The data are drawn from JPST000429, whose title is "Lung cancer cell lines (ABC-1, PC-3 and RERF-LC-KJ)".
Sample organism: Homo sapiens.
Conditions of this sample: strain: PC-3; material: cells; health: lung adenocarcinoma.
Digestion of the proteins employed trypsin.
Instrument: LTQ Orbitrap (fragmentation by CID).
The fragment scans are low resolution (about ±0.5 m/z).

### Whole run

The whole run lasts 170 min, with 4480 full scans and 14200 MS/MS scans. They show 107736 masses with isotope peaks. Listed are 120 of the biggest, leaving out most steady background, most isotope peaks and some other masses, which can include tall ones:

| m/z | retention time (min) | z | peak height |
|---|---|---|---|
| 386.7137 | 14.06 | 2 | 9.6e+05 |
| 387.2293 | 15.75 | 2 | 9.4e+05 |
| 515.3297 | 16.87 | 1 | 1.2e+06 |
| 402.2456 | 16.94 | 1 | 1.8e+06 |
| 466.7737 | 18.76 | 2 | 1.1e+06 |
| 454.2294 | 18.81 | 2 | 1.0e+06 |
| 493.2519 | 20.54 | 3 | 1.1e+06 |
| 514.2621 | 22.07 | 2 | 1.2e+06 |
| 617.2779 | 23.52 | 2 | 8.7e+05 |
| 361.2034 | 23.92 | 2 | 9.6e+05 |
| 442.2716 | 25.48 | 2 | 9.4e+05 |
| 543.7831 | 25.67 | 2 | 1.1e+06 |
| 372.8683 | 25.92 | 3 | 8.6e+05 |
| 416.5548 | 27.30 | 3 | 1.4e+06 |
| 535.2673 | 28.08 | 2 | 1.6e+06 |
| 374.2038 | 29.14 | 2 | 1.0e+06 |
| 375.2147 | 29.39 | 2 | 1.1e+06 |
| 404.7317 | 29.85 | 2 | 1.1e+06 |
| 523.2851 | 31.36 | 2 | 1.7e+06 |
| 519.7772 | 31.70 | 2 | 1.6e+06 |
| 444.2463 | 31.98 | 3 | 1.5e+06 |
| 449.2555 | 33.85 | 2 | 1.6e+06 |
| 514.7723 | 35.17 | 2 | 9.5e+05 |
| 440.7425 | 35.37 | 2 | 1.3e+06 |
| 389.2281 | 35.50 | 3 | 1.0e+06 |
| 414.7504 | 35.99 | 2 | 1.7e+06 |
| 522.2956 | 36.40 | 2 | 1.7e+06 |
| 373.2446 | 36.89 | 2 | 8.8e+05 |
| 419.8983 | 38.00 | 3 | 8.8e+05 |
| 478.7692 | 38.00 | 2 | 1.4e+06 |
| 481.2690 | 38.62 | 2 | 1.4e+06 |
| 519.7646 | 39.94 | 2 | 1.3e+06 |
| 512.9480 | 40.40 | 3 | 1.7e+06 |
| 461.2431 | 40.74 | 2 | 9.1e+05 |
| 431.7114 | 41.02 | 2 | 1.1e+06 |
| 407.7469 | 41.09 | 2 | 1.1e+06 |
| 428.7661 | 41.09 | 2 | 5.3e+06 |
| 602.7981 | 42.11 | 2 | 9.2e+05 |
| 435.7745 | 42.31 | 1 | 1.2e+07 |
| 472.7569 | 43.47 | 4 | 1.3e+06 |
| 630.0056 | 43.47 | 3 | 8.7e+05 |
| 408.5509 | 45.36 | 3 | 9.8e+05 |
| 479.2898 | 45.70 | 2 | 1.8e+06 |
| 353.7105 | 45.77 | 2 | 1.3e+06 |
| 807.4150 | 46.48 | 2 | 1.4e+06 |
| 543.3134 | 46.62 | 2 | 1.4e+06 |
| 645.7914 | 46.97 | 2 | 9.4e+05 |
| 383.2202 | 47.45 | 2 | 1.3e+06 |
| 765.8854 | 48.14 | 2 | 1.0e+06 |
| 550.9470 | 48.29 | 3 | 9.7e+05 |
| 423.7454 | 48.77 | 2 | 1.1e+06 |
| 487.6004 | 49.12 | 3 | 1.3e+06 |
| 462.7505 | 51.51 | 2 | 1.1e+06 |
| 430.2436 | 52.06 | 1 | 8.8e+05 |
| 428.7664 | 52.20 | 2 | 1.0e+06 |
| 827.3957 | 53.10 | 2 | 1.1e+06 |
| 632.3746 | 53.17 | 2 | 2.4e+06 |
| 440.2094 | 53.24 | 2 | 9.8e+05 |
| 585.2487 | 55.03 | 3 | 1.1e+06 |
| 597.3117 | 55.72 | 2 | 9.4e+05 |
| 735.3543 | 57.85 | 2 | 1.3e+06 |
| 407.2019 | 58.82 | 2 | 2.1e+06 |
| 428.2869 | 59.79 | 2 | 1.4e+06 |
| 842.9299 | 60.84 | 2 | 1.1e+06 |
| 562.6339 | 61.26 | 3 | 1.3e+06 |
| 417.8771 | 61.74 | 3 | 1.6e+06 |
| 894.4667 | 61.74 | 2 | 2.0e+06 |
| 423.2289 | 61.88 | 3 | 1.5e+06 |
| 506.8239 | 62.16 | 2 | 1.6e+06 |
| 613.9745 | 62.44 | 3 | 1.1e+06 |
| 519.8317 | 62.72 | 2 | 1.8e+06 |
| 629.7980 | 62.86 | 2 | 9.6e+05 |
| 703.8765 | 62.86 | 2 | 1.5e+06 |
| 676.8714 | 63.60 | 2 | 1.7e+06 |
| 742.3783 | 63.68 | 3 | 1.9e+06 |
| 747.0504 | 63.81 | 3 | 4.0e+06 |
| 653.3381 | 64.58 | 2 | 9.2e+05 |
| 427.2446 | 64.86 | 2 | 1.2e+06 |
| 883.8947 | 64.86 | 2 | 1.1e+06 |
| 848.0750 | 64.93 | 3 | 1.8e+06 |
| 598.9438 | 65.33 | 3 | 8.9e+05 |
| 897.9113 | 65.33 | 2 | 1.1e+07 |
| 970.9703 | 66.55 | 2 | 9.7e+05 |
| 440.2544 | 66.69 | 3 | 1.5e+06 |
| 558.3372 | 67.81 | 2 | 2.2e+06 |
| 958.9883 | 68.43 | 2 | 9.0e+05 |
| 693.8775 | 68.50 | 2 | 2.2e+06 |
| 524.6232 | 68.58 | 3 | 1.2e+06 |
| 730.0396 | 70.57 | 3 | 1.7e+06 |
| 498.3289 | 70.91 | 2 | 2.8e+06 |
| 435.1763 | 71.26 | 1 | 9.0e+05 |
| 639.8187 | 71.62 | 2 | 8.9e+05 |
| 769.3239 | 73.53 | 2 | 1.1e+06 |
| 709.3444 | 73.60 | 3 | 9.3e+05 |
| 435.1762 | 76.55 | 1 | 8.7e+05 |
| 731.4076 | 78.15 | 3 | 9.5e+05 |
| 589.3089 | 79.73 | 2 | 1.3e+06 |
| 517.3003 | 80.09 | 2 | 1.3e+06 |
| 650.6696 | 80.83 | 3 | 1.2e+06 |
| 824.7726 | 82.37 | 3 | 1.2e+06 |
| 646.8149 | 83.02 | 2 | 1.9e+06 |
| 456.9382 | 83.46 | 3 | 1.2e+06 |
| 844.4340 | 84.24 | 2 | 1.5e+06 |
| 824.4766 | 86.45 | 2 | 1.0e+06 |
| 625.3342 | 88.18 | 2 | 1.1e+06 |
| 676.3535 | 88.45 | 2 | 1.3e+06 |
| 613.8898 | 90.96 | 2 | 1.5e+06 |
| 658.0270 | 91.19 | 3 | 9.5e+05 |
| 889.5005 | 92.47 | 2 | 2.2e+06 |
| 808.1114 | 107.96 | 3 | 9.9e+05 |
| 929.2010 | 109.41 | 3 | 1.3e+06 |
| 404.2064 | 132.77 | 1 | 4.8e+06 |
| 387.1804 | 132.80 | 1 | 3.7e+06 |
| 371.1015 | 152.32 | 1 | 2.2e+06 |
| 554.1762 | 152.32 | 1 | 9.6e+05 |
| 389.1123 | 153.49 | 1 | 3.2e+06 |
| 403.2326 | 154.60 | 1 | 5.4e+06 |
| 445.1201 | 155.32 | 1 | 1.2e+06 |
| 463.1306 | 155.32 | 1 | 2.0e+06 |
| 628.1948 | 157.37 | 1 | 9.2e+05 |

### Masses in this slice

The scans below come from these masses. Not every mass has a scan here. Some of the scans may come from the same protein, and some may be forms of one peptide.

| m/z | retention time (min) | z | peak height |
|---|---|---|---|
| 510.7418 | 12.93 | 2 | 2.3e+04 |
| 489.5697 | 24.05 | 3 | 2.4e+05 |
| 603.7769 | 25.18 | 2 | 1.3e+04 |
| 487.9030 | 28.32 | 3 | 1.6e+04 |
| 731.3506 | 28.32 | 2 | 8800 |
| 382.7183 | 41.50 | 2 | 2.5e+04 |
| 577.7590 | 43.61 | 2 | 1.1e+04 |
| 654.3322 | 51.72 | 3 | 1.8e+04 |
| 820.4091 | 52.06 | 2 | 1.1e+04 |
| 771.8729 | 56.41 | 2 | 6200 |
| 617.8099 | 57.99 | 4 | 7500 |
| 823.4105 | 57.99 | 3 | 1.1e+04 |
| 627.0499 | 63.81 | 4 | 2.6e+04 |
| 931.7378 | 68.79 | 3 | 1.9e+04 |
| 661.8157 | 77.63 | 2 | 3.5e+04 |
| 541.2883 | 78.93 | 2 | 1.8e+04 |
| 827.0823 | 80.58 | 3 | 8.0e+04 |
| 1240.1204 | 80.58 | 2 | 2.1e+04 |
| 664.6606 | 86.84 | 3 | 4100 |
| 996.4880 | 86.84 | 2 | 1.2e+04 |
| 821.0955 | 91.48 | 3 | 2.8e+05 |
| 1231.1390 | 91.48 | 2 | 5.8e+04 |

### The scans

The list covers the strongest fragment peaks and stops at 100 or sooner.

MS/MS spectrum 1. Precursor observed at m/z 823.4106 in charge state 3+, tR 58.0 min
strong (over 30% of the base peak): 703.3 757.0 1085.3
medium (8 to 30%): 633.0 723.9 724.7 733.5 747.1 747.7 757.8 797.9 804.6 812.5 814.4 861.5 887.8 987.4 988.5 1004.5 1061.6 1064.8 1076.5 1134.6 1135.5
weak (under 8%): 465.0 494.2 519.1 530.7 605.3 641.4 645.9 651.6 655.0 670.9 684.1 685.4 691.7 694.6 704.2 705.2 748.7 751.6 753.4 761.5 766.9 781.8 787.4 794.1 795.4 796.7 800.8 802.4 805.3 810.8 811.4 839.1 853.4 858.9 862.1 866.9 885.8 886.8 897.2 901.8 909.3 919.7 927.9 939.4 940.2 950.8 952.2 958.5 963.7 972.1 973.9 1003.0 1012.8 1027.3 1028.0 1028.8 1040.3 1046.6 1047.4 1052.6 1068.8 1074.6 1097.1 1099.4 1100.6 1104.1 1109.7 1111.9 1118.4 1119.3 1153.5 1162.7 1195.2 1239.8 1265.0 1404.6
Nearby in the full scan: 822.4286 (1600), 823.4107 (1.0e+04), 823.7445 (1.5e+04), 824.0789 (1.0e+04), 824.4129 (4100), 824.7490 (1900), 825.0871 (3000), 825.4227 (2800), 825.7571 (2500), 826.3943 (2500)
Top hit: SIVGGSDHSSHPFGVQEPGVFISK
Est. probability: 0.99
Protein: Protein scribble homolog (SCRIB, Q14160)
Fragment ions:
y22+++ 757.0
y13++ 703.3
y21++ 1085.3
b11 1064.8
a9 812.5
y7 747.7
b17++ 861.5
y22++ 1134.6
b15-H2O++ or y21+++ 723.9
b21++ 1061.6
y9 1004.5
b8 753.4
y7 iso1 748.7

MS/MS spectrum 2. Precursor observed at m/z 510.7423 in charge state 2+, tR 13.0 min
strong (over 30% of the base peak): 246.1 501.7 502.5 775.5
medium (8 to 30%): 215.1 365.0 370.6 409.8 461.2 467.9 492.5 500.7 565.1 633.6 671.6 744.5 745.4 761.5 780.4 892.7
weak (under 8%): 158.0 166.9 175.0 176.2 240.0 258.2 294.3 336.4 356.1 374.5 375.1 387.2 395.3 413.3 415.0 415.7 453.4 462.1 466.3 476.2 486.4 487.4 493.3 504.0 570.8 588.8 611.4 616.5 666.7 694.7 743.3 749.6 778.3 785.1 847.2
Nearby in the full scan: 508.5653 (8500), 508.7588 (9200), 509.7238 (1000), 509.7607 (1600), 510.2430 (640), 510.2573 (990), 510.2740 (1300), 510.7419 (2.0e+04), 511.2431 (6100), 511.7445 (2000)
Top hit: KMQEEEAR
Est. probability: 0.99
Protein: Protein scribble homolog (SCRIB, Q14160)
Fragment ions:
parent-H2O++ 501.7
y2 246.1
b6 775.5
y6 761.5
y7 892.7
y6-NH3 744.5
y5 633.6
y5-NH3 616.5
y4-NH3 487.4
y4-H2O 486.4

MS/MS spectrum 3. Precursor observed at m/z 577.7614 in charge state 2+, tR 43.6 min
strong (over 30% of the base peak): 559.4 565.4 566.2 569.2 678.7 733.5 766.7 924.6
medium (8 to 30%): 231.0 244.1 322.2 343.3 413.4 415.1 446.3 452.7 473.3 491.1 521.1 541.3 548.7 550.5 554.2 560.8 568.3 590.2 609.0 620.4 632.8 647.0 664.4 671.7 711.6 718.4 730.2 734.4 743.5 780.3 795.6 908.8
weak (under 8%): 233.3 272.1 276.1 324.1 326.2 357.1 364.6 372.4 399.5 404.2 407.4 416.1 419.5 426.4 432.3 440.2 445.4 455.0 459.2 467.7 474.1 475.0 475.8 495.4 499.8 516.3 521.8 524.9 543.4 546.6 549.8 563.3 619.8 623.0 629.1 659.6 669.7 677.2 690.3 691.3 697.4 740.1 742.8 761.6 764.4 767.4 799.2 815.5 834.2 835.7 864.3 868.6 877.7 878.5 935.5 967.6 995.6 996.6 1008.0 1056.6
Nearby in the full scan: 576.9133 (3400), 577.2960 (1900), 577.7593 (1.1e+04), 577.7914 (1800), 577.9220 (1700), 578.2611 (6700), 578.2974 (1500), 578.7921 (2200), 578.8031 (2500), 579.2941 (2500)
Top hit: TEEMVQDFR
Est. probability: 0.99
Protein: Pleckstrin homology domain-containing family G member 4B (PLEKHG4B, Q96PX9)
Fragment ions:
y7 924.6
y4 565.4
parent-H2O++ 569.2
y6 795.6
b2 231.0
y5 664.4
b5 590.2
b6 718.4
b4-H2O 473.3
b4 491.1
y2 322.2

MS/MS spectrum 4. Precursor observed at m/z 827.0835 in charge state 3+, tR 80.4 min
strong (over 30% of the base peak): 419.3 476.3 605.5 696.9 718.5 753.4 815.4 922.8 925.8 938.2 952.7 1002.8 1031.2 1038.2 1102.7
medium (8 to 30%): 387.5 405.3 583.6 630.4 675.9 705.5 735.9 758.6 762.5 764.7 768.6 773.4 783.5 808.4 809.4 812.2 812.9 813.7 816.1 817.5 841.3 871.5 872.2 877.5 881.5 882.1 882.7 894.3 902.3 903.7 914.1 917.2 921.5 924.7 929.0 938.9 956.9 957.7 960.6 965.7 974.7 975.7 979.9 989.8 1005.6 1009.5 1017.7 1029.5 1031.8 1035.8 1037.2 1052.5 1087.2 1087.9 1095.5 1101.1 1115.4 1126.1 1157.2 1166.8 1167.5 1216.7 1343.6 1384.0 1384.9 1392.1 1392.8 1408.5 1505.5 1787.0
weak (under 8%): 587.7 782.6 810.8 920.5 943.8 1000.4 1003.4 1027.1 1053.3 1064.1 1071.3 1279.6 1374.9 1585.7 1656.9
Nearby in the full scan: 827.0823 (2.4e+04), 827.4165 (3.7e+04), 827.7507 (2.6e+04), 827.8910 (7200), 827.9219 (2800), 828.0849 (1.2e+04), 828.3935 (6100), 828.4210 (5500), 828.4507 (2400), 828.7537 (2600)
Top hit: YSPAPGGPPGAPTELLQQLEAEEK
Est. probability: 0.99
Protein: Envoplakin (EVPL, Q92817)
Fragment ions:
b20++ 1002.8
b19++ 938.2
y20++ 1031.2
b22++ 1102.7
b4 419.3
y5 605.5
y4 476.3
b21++ 1038.2
b11 952.7
y17++ 925.8
b15++ 696.9
y6 718.5
b16++ 753.4
y8 974.7
b17++ 817.5
b7 630.4
b23++ 1167.5
b15 1392.8
b10 or b18++ 881.5
y3 405.3
y13++ 764.7
y22++ 1115.4
y8 iso1 975.7
b14 1279.6
b15-H2O 1374.9

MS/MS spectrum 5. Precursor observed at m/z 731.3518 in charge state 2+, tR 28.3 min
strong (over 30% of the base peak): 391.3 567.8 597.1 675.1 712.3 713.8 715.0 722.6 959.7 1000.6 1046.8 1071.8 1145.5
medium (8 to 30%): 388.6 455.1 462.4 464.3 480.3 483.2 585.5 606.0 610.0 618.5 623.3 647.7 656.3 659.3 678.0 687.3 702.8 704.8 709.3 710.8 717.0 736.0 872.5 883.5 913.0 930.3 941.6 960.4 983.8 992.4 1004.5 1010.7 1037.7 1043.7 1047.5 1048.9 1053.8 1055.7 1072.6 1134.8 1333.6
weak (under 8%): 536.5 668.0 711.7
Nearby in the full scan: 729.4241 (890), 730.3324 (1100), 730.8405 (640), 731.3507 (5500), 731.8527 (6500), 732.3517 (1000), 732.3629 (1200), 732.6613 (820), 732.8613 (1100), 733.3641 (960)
Top hit: GSTAVSSSDHAAPFK
Est. probability: 0.99
Protein: Pleckstrin homology domain-containing family G member 4B (PLEKHG4B, Q96PX9)
Fragment ions:
b12 1071.8
parent-H2O++ 722.6
y11 1145.5
y3 391.3
y9 959.7
y10 1046.8
b11 1000.6
b12 iso1 1072.6
y4 462.4
y9-H2O 941.6
y9++ 480.3
y8 872.5
b12++ 536.5

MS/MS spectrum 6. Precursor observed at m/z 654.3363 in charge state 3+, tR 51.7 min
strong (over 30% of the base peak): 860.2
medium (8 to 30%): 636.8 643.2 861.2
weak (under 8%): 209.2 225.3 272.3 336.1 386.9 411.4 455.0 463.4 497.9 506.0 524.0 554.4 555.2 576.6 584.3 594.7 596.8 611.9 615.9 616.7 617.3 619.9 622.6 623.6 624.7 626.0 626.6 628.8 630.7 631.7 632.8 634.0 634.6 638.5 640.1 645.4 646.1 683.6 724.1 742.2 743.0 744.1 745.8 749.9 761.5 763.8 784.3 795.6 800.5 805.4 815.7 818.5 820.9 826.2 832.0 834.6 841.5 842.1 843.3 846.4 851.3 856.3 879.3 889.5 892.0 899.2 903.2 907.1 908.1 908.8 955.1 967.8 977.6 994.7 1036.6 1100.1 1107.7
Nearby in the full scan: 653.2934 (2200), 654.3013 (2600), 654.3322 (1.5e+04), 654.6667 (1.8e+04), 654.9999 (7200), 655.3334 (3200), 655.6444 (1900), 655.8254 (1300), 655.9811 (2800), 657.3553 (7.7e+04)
Top hit: NKPQSDALLSSHGNAFFK
Est. probability: 0.99
Protein: Pleckstrin homology domain-containing family G member 4B (PLEKHG4B, Q96PX9)
Fragment ions:
y16++ 860.2
b16++ 834.6
y10++ 554.4
y8-H2O 889.5
y10 1107.7
b10-H2O 1036.6

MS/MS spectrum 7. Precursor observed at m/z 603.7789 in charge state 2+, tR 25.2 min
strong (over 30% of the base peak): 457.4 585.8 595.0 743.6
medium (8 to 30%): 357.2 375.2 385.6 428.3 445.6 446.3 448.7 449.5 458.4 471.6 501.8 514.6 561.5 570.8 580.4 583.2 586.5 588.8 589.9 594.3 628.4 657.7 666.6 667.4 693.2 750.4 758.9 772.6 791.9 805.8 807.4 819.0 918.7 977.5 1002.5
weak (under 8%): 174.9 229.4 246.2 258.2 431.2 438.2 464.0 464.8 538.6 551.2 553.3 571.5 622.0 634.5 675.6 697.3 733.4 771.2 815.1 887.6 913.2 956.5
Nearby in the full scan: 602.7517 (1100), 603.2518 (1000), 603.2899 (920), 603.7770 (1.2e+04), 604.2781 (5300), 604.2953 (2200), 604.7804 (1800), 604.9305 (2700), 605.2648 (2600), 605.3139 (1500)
Top hit: GFSTADGGGGPGAR
Est. probability: 0.99
Protein: Pleckstrin homology domain-containing family G member 4B (PLEKHG4B, Q96PX9)
Fragment ions:
parent-H2O++ 595.0
y9 743.6
y5 457.4
y12++ 501.8
b10 807.4
b5-H2O 446.3
y6 514.6
y8 628.4
y12 1002.5
y5 iso1 458.4
b4-H2O 375.2
b8 693.2
b9 750.4
y7 571.5
y2 246.2
y7-H2O 553.3

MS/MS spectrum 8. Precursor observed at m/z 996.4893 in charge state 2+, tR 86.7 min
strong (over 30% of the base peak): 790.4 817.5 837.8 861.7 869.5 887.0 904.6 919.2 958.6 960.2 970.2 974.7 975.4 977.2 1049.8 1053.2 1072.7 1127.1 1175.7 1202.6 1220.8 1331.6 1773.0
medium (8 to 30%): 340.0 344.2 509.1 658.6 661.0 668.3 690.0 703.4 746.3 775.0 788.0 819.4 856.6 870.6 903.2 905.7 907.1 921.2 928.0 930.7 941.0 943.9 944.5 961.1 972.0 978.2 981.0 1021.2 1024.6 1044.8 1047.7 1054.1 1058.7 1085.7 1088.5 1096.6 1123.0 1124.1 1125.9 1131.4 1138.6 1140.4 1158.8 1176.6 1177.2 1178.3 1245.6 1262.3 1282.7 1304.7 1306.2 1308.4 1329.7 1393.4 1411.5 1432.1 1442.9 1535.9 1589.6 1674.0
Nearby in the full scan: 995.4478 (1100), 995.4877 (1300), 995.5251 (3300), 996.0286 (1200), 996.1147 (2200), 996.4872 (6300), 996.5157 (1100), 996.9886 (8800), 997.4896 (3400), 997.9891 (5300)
Top hit: VFDWIEANLSEQQIVSN
Est. probability: 0.99
Protein: Eukaryotic translation initiation factor 4 gamma 1 (EIF4G1, Q04637)
Fragment ions:
y8 904.6
b6 790.4
b15 1773.0
y11 1202.6
b8 975.4
y12 1331.6
b7 861.7
b10 1175.7
y7 817.5
b11 1304.7
b9 1088.5
b3-H2O 344.2
b14 1674.0
y8 iso1 905.7
b10 iso1 1176.6

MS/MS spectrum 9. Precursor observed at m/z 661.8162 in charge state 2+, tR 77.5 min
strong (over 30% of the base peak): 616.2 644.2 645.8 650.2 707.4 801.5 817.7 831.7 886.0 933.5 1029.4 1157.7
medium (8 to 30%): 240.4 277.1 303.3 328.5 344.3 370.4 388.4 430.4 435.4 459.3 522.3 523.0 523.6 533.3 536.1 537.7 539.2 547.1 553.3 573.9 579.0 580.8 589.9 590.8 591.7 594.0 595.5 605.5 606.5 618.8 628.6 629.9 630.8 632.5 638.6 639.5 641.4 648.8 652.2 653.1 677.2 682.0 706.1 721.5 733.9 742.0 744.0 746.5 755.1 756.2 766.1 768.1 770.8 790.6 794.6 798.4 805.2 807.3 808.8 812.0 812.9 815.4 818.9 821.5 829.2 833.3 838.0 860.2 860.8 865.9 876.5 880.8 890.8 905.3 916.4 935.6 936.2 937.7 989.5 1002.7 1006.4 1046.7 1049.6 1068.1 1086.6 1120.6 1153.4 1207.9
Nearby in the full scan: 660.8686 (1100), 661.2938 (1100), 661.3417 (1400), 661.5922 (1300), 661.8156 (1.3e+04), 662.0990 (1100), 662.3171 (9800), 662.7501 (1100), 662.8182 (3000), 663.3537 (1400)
Top hit: EFLPEGQDIGAF
Est. probability: 0.99
Protein: Eukaryotic translation initiation factor 4 gamma 1 (EIF4G1, Q04637)
Fragment ions:
y9 933.5
b9 1029.4
b5 616.2
y6 650.2
y7 707.4
b11 1157.7
b7 801.5
a4 459.3
y5 522.3
b8 916.4
b2 277.1
y10 1046.7
b10 1086.6

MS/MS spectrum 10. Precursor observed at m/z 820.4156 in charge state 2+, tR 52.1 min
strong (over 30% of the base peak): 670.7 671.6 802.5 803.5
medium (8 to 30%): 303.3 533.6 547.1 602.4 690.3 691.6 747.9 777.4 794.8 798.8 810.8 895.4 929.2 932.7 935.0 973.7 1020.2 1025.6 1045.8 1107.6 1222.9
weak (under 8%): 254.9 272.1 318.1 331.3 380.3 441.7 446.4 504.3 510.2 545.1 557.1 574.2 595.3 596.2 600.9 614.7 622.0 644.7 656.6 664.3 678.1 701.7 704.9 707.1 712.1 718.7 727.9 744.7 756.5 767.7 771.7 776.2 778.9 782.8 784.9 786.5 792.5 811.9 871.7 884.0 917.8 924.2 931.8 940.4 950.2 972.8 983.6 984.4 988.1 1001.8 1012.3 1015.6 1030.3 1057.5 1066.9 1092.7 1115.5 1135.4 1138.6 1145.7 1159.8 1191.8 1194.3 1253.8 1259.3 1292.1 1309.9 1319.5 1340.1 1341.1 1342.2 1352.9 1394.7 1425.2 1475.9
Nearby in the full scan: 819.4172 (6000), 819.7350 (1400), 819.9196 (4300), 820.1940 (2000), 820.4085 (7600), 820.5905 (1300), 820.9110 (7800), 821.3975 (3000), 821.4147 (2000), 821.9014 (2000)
Top hit: SQDTYILQASSAEVK
Est. probability: 0.99
Protein: Pleckstrin homology domain-containing family G member 4B (PLEKHG4B, Q96PX9)
Fragment ions:
y8-NH3 802.5
y14++ 777.4
y7 691.6
y9 932.7
y6-H2O 602.4
b6-H2O 690.3
b10 1107.6
y5 533.6
y10 1045.8
a3 303.3
b3 331.3
b5 595.3
y11-NH3 1191.8
y12 1309.9
y4 446.4
b14-H2O 1475.9

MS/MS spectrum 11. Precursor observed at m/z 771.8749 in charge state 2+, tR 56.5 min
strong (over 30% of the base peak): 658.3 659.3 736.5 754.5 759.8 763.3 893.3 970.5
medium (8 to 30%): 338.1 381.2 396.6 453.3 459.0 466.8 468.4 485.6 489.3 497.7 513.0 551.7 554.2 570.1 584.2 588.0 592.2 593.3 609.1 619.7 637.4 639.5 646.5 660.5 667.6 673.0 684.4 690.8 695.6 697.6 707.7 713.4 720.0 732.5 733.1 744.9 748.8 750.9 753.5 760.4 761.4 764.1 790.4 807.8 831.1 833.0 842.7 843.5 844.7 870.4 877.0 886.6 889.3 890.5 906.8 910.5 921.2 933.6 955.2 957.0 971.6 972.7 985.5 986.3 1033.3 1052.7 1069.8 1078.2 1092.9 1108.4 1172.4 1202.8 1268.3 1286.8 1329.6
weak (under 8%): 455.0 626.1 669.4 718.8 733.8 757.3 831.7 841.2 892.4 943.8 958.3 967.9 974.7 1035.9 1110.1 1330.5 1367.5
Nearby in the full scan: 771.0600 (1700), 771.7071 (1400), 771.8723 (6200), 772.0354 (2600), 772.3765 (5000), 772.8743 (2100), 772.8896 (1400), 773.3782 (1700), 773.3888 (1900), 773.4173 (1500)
Top hit: VLNFYVANADDSSK
Est. probability: 0.99
Protein: Dedicator of cytokinesis protein 5 (DOCK5, Q9H7D0)
Fragment ions:
b6 or y7 736.5
parent-H2O++ 763.3
b7-NH3 or y8-NH3 790.4
b5 637.4
b9-H2O 974.7

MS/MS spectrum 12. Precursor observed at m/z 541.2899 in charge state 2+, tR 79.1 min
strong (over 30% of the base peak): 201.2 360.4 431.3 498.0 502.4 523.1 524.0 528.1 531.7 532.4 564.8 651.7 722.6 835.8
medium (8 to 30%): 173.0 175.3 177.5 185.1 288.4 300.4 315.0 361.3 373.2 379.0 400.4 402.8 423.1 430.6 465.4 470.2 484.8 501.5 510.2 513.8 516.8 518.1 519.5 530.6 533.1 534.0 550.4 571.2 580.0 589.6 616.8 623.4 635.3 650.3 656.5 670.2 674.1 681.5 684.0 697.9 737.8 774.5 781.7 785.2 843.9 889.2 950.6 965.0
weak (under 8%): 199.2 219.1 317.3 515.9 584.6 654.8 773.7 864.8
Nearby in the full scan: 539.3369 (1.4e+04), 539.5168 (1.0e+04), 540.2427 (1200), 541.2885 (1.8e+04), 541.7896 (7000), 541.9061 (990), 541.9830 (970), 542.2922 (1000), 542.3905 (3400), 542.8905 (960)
Top hit: MDLASYLLR
Est. probability: 0.99
Protein: Pleckstrin homology domain-containing family G member 4B (PLEKHG4B, Q96PX9)
Fragment ions:
y7 835.8
parent-H2O++ 532.4
y6 722.6
b4 431.3
y5 651.7
b3 360.4
y4 564.8
b6 681.5
y8 950.6
y1 175.3
y2 288.4
b3 iso1 361.3
y5-H2O++ 317.3
a2 219.1

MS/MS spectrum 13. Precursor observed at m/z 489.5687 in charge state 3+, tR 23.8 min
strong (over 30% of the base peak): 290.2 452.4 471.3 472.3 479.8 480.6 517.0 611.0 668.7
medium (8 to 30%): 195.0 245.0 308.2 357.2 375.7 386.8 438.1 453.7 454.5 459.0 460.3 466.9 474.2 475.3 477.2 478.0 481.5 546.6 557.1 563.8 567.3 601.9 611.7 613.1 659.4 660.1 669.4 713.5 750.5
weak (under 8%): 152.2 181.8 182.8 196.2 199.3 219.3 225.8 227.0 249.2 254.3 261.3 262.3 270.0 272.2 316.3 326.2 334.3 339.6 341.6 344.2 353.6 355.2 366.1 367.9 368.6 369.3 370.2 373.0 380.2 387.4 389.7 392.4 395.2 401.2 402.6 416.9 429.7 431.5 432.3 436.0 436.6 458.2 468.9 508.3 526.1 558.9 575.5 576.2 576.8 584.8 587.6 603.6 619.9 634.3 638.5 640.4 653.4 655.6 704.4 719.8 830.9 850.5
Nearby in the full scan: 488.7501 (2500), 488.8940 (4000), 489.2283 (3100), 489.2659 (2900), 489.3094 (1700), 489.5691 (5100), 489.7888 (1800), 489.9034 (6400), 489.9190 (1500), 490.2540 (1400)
Top hit: no reliable match

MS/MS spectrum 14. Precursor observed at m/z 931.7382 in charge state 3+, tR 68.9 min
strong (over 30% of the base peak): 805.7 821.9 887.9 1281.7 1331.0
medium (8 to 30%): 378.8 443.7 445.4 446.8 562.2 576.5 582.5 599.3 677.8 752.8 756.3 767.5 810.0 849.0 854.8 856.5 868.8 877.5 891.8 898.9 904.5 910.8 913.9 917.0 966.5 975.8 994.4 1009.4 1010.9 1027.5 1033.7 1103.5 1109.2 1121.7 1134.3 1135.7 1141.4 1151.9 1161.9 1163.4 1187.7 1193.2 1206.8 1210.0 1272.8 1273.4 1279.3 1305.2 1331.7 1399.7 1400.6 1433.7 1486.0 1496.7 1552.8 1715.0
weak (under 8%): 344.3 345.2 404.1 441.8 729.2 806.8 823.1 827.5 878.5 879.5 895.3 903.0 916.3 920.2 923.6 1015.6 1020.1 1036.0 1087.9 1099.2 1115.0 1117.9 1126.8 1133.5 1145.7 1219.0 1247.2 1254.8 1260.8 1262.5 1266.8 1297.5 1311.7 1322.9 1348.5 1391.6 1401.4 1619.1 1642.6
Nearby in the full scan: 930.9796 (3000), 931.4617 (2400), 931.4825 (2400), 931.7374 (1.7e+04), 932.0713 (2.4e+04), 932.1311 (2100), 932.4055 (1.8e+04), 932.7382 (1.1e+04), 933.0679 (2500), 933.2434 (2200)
Top hit: M[Oxidation]AASGESGTSGGGGSTEEAFMTFYSEVK with an M+2 precursor
Est. probability: 0.45
Protein: DnaJ homolog subfamily C member 8 (DNAJC8, O75937), if the peptide is right
Fragment ions:
b12 1009.4
b22++ 1010.9
b26++ 1273.4
y9++ 576.5
b14++ 562.2
y16++ 891.8
y9-H2O 1133.5
b10 895.3
y22++ 1115.0

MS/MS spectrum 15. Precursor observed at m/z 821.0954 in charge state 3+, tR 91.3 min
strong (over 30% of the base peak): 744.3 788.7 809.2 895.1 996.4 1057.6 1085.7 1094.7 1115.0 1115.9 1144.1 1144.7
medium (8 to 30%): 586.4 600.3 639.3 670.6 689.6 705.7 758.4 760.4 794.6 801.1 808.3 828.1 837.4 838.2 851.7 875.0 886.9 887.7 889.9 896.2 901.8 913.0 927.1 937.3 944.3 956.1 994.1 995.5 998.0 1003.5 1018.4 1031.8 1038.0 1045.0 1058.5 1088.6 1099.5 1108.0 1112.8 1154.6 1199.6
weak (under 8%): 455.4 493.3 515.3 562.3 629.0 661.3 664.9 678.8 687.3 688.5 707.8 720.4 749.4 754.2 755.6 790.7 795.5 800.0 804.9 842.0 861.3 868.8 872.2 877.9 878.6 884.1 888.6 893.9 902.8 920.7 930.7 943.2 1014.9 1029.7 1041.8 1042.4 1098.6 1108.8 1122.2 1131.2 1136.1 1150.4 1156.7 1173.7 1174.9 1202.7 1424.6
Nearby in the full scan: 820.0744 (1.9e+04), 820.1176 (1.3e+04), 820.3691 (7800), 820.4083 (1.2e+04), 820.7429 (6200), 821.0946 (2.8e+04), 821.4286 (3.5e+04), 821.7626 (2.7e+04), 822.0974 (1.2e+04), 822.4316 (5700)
Top hit: VFDWIEANLSEQQIVSNTLVR
Est. probability: 0.90
Protein: Eukaryotic translation initiation factor 4 gamma 1 (EIF4G1, Q04637)
Fragment ions:
b20++ 1144.1
y13++ 744.3
b19-H2O++ 1085.7
b19++ 1094.7
y7 788.7
y6 689.6
b14++ 837.4
y14++ 801.1
b9 1088.6
b15++ 886.9
b18++ 1038.0
y19++ 1108.0
b7 861.3
b5 661.3
y12++ 687.3

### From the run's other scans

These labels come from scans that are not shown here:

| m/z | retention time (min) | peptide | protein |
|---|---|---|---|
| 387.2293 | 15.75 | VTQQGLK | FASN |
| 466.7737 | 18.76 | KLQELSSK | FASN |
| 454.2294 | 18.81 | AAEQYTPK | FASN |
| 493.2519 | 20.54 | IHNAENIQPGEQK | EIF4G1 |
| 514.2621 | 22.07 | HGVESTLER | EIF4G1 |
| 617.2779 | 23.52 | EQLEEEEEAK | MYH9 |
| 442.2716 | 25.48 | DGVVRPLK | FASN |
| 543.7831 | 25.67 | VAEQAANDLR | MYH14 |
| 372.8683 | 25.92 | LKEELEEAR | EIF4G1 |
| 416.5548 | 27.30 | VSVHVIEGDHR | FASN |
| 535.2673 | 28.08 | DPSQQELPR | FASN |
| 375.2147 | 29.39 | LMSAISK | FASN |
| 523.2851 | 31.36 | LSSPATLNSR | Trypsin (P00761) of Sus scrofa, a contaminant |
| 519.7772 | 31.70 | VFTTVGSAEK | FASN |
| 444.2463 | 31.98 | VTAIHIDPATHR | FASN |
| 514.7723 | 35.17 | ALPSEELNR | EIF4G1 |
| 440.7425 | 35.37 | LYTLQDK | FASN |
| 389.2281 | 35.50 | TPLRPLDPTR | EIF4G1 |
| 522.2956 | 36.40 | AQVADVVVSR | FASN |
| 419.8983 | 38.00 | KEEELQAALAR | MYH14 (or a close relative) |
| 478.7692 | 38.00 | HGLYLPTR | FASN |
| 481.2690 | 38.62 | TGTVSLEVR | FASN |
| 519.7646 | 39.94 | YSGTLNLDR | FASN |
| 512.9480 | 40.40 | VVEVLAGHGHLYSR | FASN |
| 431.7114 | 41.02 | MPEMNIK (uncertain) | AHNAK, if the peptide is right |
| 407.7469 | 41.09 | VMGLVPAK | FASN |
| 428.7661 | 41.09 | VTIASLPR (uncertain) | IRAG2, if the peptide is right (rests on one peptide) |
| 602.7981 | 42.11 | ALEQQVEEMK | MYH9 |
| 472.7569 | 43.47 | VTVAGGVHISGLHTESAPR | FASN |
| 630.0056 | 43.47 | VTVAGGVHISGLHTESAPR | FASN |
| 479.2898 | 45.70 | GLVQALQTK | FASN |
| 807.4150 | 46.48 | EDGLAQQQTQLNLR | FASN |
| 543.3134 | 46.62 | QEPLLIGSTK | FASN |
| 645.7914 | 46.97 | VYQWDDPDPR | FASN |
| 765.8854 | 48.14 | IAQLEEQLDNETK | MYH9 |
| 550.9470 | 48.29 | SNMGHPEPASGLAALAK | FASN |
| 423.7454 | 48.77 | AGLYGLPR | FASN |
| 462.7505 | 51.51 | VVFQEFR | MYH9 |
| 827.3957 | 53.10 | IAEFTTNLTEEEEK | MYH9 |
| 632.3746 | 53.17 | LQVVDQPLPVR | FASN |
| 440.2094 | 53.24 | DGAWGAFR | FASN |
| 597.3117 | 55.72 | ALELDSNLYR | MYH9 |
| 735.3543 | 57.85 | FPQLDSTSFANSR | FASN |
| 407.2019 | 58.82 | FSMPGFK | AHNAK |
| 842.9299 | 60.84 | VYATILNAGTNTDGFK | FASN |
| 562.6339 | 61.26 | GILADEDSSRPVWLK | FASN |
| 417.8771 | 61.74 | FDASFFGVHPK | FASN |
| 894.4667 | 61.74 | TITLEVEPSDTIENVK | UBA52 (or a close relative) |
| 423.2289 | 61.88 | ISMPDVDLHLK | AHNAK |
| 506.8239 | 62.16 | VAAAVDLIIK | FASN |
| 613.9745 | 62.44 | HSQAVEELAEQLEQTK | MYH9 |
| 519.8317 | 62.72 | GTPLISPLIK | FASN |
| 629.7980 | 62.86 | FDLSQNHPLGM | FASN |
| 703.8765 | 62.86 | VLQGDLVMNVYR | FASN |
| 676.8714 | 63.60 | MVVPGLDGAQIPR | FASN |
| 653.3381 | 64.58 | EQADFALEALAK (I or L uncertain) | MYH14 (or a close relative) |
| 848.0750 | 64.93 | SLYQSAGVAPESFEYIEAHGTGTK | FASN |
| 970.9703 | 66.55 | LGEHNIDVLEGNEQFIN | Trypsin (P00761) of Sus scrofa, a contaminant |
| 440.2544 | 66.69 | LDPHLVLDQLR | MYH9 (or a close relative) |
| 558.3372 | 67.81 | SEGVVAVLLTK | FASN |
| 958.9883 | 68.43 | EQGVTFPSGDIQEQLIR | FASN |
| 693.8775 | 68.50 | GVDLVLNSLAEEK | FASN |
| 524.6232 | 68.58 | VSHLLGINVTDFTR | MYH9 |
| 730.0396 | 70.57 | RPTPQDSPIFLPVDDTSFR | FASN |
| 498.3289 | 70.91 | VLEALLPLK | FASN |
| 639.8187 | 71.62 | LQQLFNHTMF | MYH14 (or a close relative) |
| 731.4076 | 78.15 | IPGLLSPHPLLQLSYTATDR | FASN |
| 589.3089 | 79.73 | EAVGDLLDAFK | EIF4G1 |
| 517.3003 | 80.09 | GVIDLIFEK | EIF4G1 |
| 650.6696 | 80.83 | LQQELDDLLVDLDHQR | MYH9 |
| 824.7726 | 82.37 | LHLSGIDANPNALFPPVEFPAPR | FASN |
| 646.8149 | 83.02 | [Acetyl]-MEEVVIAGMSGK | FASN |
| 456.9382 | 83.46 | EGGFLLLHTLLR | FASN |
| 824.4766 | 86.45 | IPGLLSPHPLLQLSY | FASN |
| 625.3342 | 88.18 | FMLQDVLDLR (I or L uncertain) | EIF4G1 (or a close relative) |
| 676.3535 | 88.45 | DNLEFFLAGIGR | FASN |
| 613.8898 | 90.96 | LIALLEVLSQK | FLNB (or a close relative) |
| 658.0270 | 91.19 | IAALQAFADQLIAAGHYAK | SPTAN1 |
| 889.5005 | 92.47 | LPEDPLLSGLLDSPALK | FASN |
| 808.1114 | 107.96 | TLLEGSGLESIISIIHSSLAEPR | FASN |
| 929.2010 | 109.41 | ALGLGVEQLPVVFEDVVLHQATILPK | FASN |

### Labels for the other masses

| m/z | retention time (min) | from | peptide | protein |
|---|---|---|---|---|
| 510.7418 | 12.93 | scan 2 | KMQEEEAR | SCRIB |
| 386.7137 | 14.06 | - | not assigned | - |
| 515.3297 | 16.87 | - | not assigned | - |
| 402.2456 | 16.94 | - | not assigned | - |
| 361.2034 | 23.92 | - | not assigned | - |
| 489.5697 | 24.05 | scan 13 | not assigned | - |
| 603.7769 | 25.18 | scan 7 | GFSTADGGGGPGAR | PLEKHG4B |
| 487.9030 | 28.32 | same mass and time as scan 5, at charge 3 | GSTAVSSSDHAAPFK | PLEKHG4B |
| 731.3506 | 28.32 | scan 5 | GSTAVSSSDHAAPFK | PLEKHG4B |
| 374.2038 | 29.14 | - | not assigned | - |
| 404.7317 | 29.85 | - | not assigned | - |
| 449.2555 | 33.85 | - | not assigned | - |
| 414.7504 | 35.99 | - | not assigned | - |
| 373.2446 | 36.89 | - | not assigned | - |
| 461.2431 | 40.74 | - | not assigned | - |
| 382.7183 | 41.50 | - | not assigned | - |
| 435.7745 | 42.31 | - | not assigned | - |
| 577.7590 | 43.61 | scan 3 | TEEMVQDFR | PLEKHG4B |
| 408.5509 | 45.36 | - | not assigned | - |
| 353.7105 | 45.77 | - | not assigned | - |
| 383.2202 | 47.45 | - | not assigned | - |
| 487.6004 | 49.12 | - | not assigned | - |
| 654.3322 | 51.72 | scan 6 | NKPQSDALLSSHGNAFFK | PLEKHG4B |
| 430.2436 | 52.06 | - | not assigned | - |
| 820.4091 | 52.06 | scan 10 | SQDTYILQASSAEVK | PLEKHG4B |
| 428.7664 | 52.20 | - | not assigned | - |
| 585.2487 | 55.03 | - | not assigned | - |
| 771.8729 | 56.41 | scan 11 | VLNFYVANADDSSK | DOCK5 |
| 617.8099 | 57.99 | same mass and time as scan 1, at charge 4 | SIVGGSDHSSHPFGVQEPGVFISK | SCRIB |
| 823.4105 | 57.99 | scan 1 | SIVGGSDHSSHPFGVQEPGVFISK | SCRIB |
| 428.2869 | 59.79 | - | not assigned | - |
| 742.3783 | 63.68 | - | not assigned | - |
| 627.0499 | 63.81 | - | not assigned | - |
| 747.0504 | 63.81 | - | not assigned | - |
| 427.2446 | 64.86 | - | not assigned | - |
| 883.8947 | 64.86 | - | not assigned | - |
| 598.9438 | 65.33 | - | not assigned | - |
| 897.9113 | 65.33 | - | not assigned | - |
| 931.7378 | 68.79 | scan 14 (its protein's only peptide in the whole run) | M[Oxidation]AASGESGTSGGGGSTEEAFMTFYSEVK with an M+2 precursor (only a guess) | DNAJC8, if the peptide is right (rests on one peptide) |
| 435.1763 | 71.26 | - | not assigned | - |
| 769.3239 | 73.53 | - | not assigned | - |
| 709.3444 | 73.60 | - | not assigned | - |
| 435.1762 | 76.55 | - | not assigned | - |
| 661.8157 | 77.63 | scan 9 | EFLPEGQDIGAF | EIF4G1 |
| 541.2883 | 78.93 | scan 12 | MDLASYLLR | PLEKHG4B |
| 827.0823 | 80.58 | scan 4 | YSPAPGGPPGAPTELLQQLEAEEK | EVPL |
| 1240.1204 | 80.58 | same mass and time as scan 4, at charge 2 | YSPAPGGPPGAPTELLQQLEAEEK | EVPL |
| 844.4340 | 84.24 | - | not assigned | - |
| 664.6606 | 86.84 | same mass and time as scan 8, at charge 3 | VFDWIEANLSEQQIVSN | EIF4G1 |
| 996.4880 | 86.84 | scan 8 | VFDWIEANLSEQQIVSN | EIF4G1 |
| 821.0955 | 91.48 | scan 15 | VFDWIEANLSEQQIVSNTLVR | EIF4G1 |
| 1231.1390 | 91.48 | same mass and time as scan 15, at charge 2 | VFDWIEANLSEQQIVSNTLVR | EIF4G1 |
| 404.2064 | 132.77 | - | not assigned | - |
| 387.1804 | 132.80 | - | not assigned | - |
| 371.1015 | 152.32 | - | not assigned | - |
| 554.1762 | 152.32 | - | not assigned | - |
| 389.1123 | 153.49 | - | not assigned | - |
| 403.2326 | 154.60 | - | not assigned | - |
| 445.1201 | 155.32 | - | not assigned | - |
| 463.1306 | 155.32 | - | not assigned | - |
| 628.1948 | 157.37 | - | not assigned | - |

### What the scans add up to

- Scans 1 and 2: 2 peptides of Protein scribble homolog (SCRIB, Q14160). These scans cover residues 1017-1040 and 1387-1394 of its 1655 residues.
- Scans 3, 5, 6, 7, 10 and 12: 6 peptides of Pleckstrin homology domain-containing family G member 4B (PLEKHG4B, Q96PX9). These scans cover residues 2-15, 846-854, 1256-1273, 1283-1291, 1434-1448 and 1527-1541 of its 1627 residues.
- Scans 8, 9 and 15: 3 peptides of Eukaryotic translation initiation factor 4 gamma 1 (EIF4G1, Q04637). These scans cover residues 1405-1416 and 1460-1480 of its 1599 residues.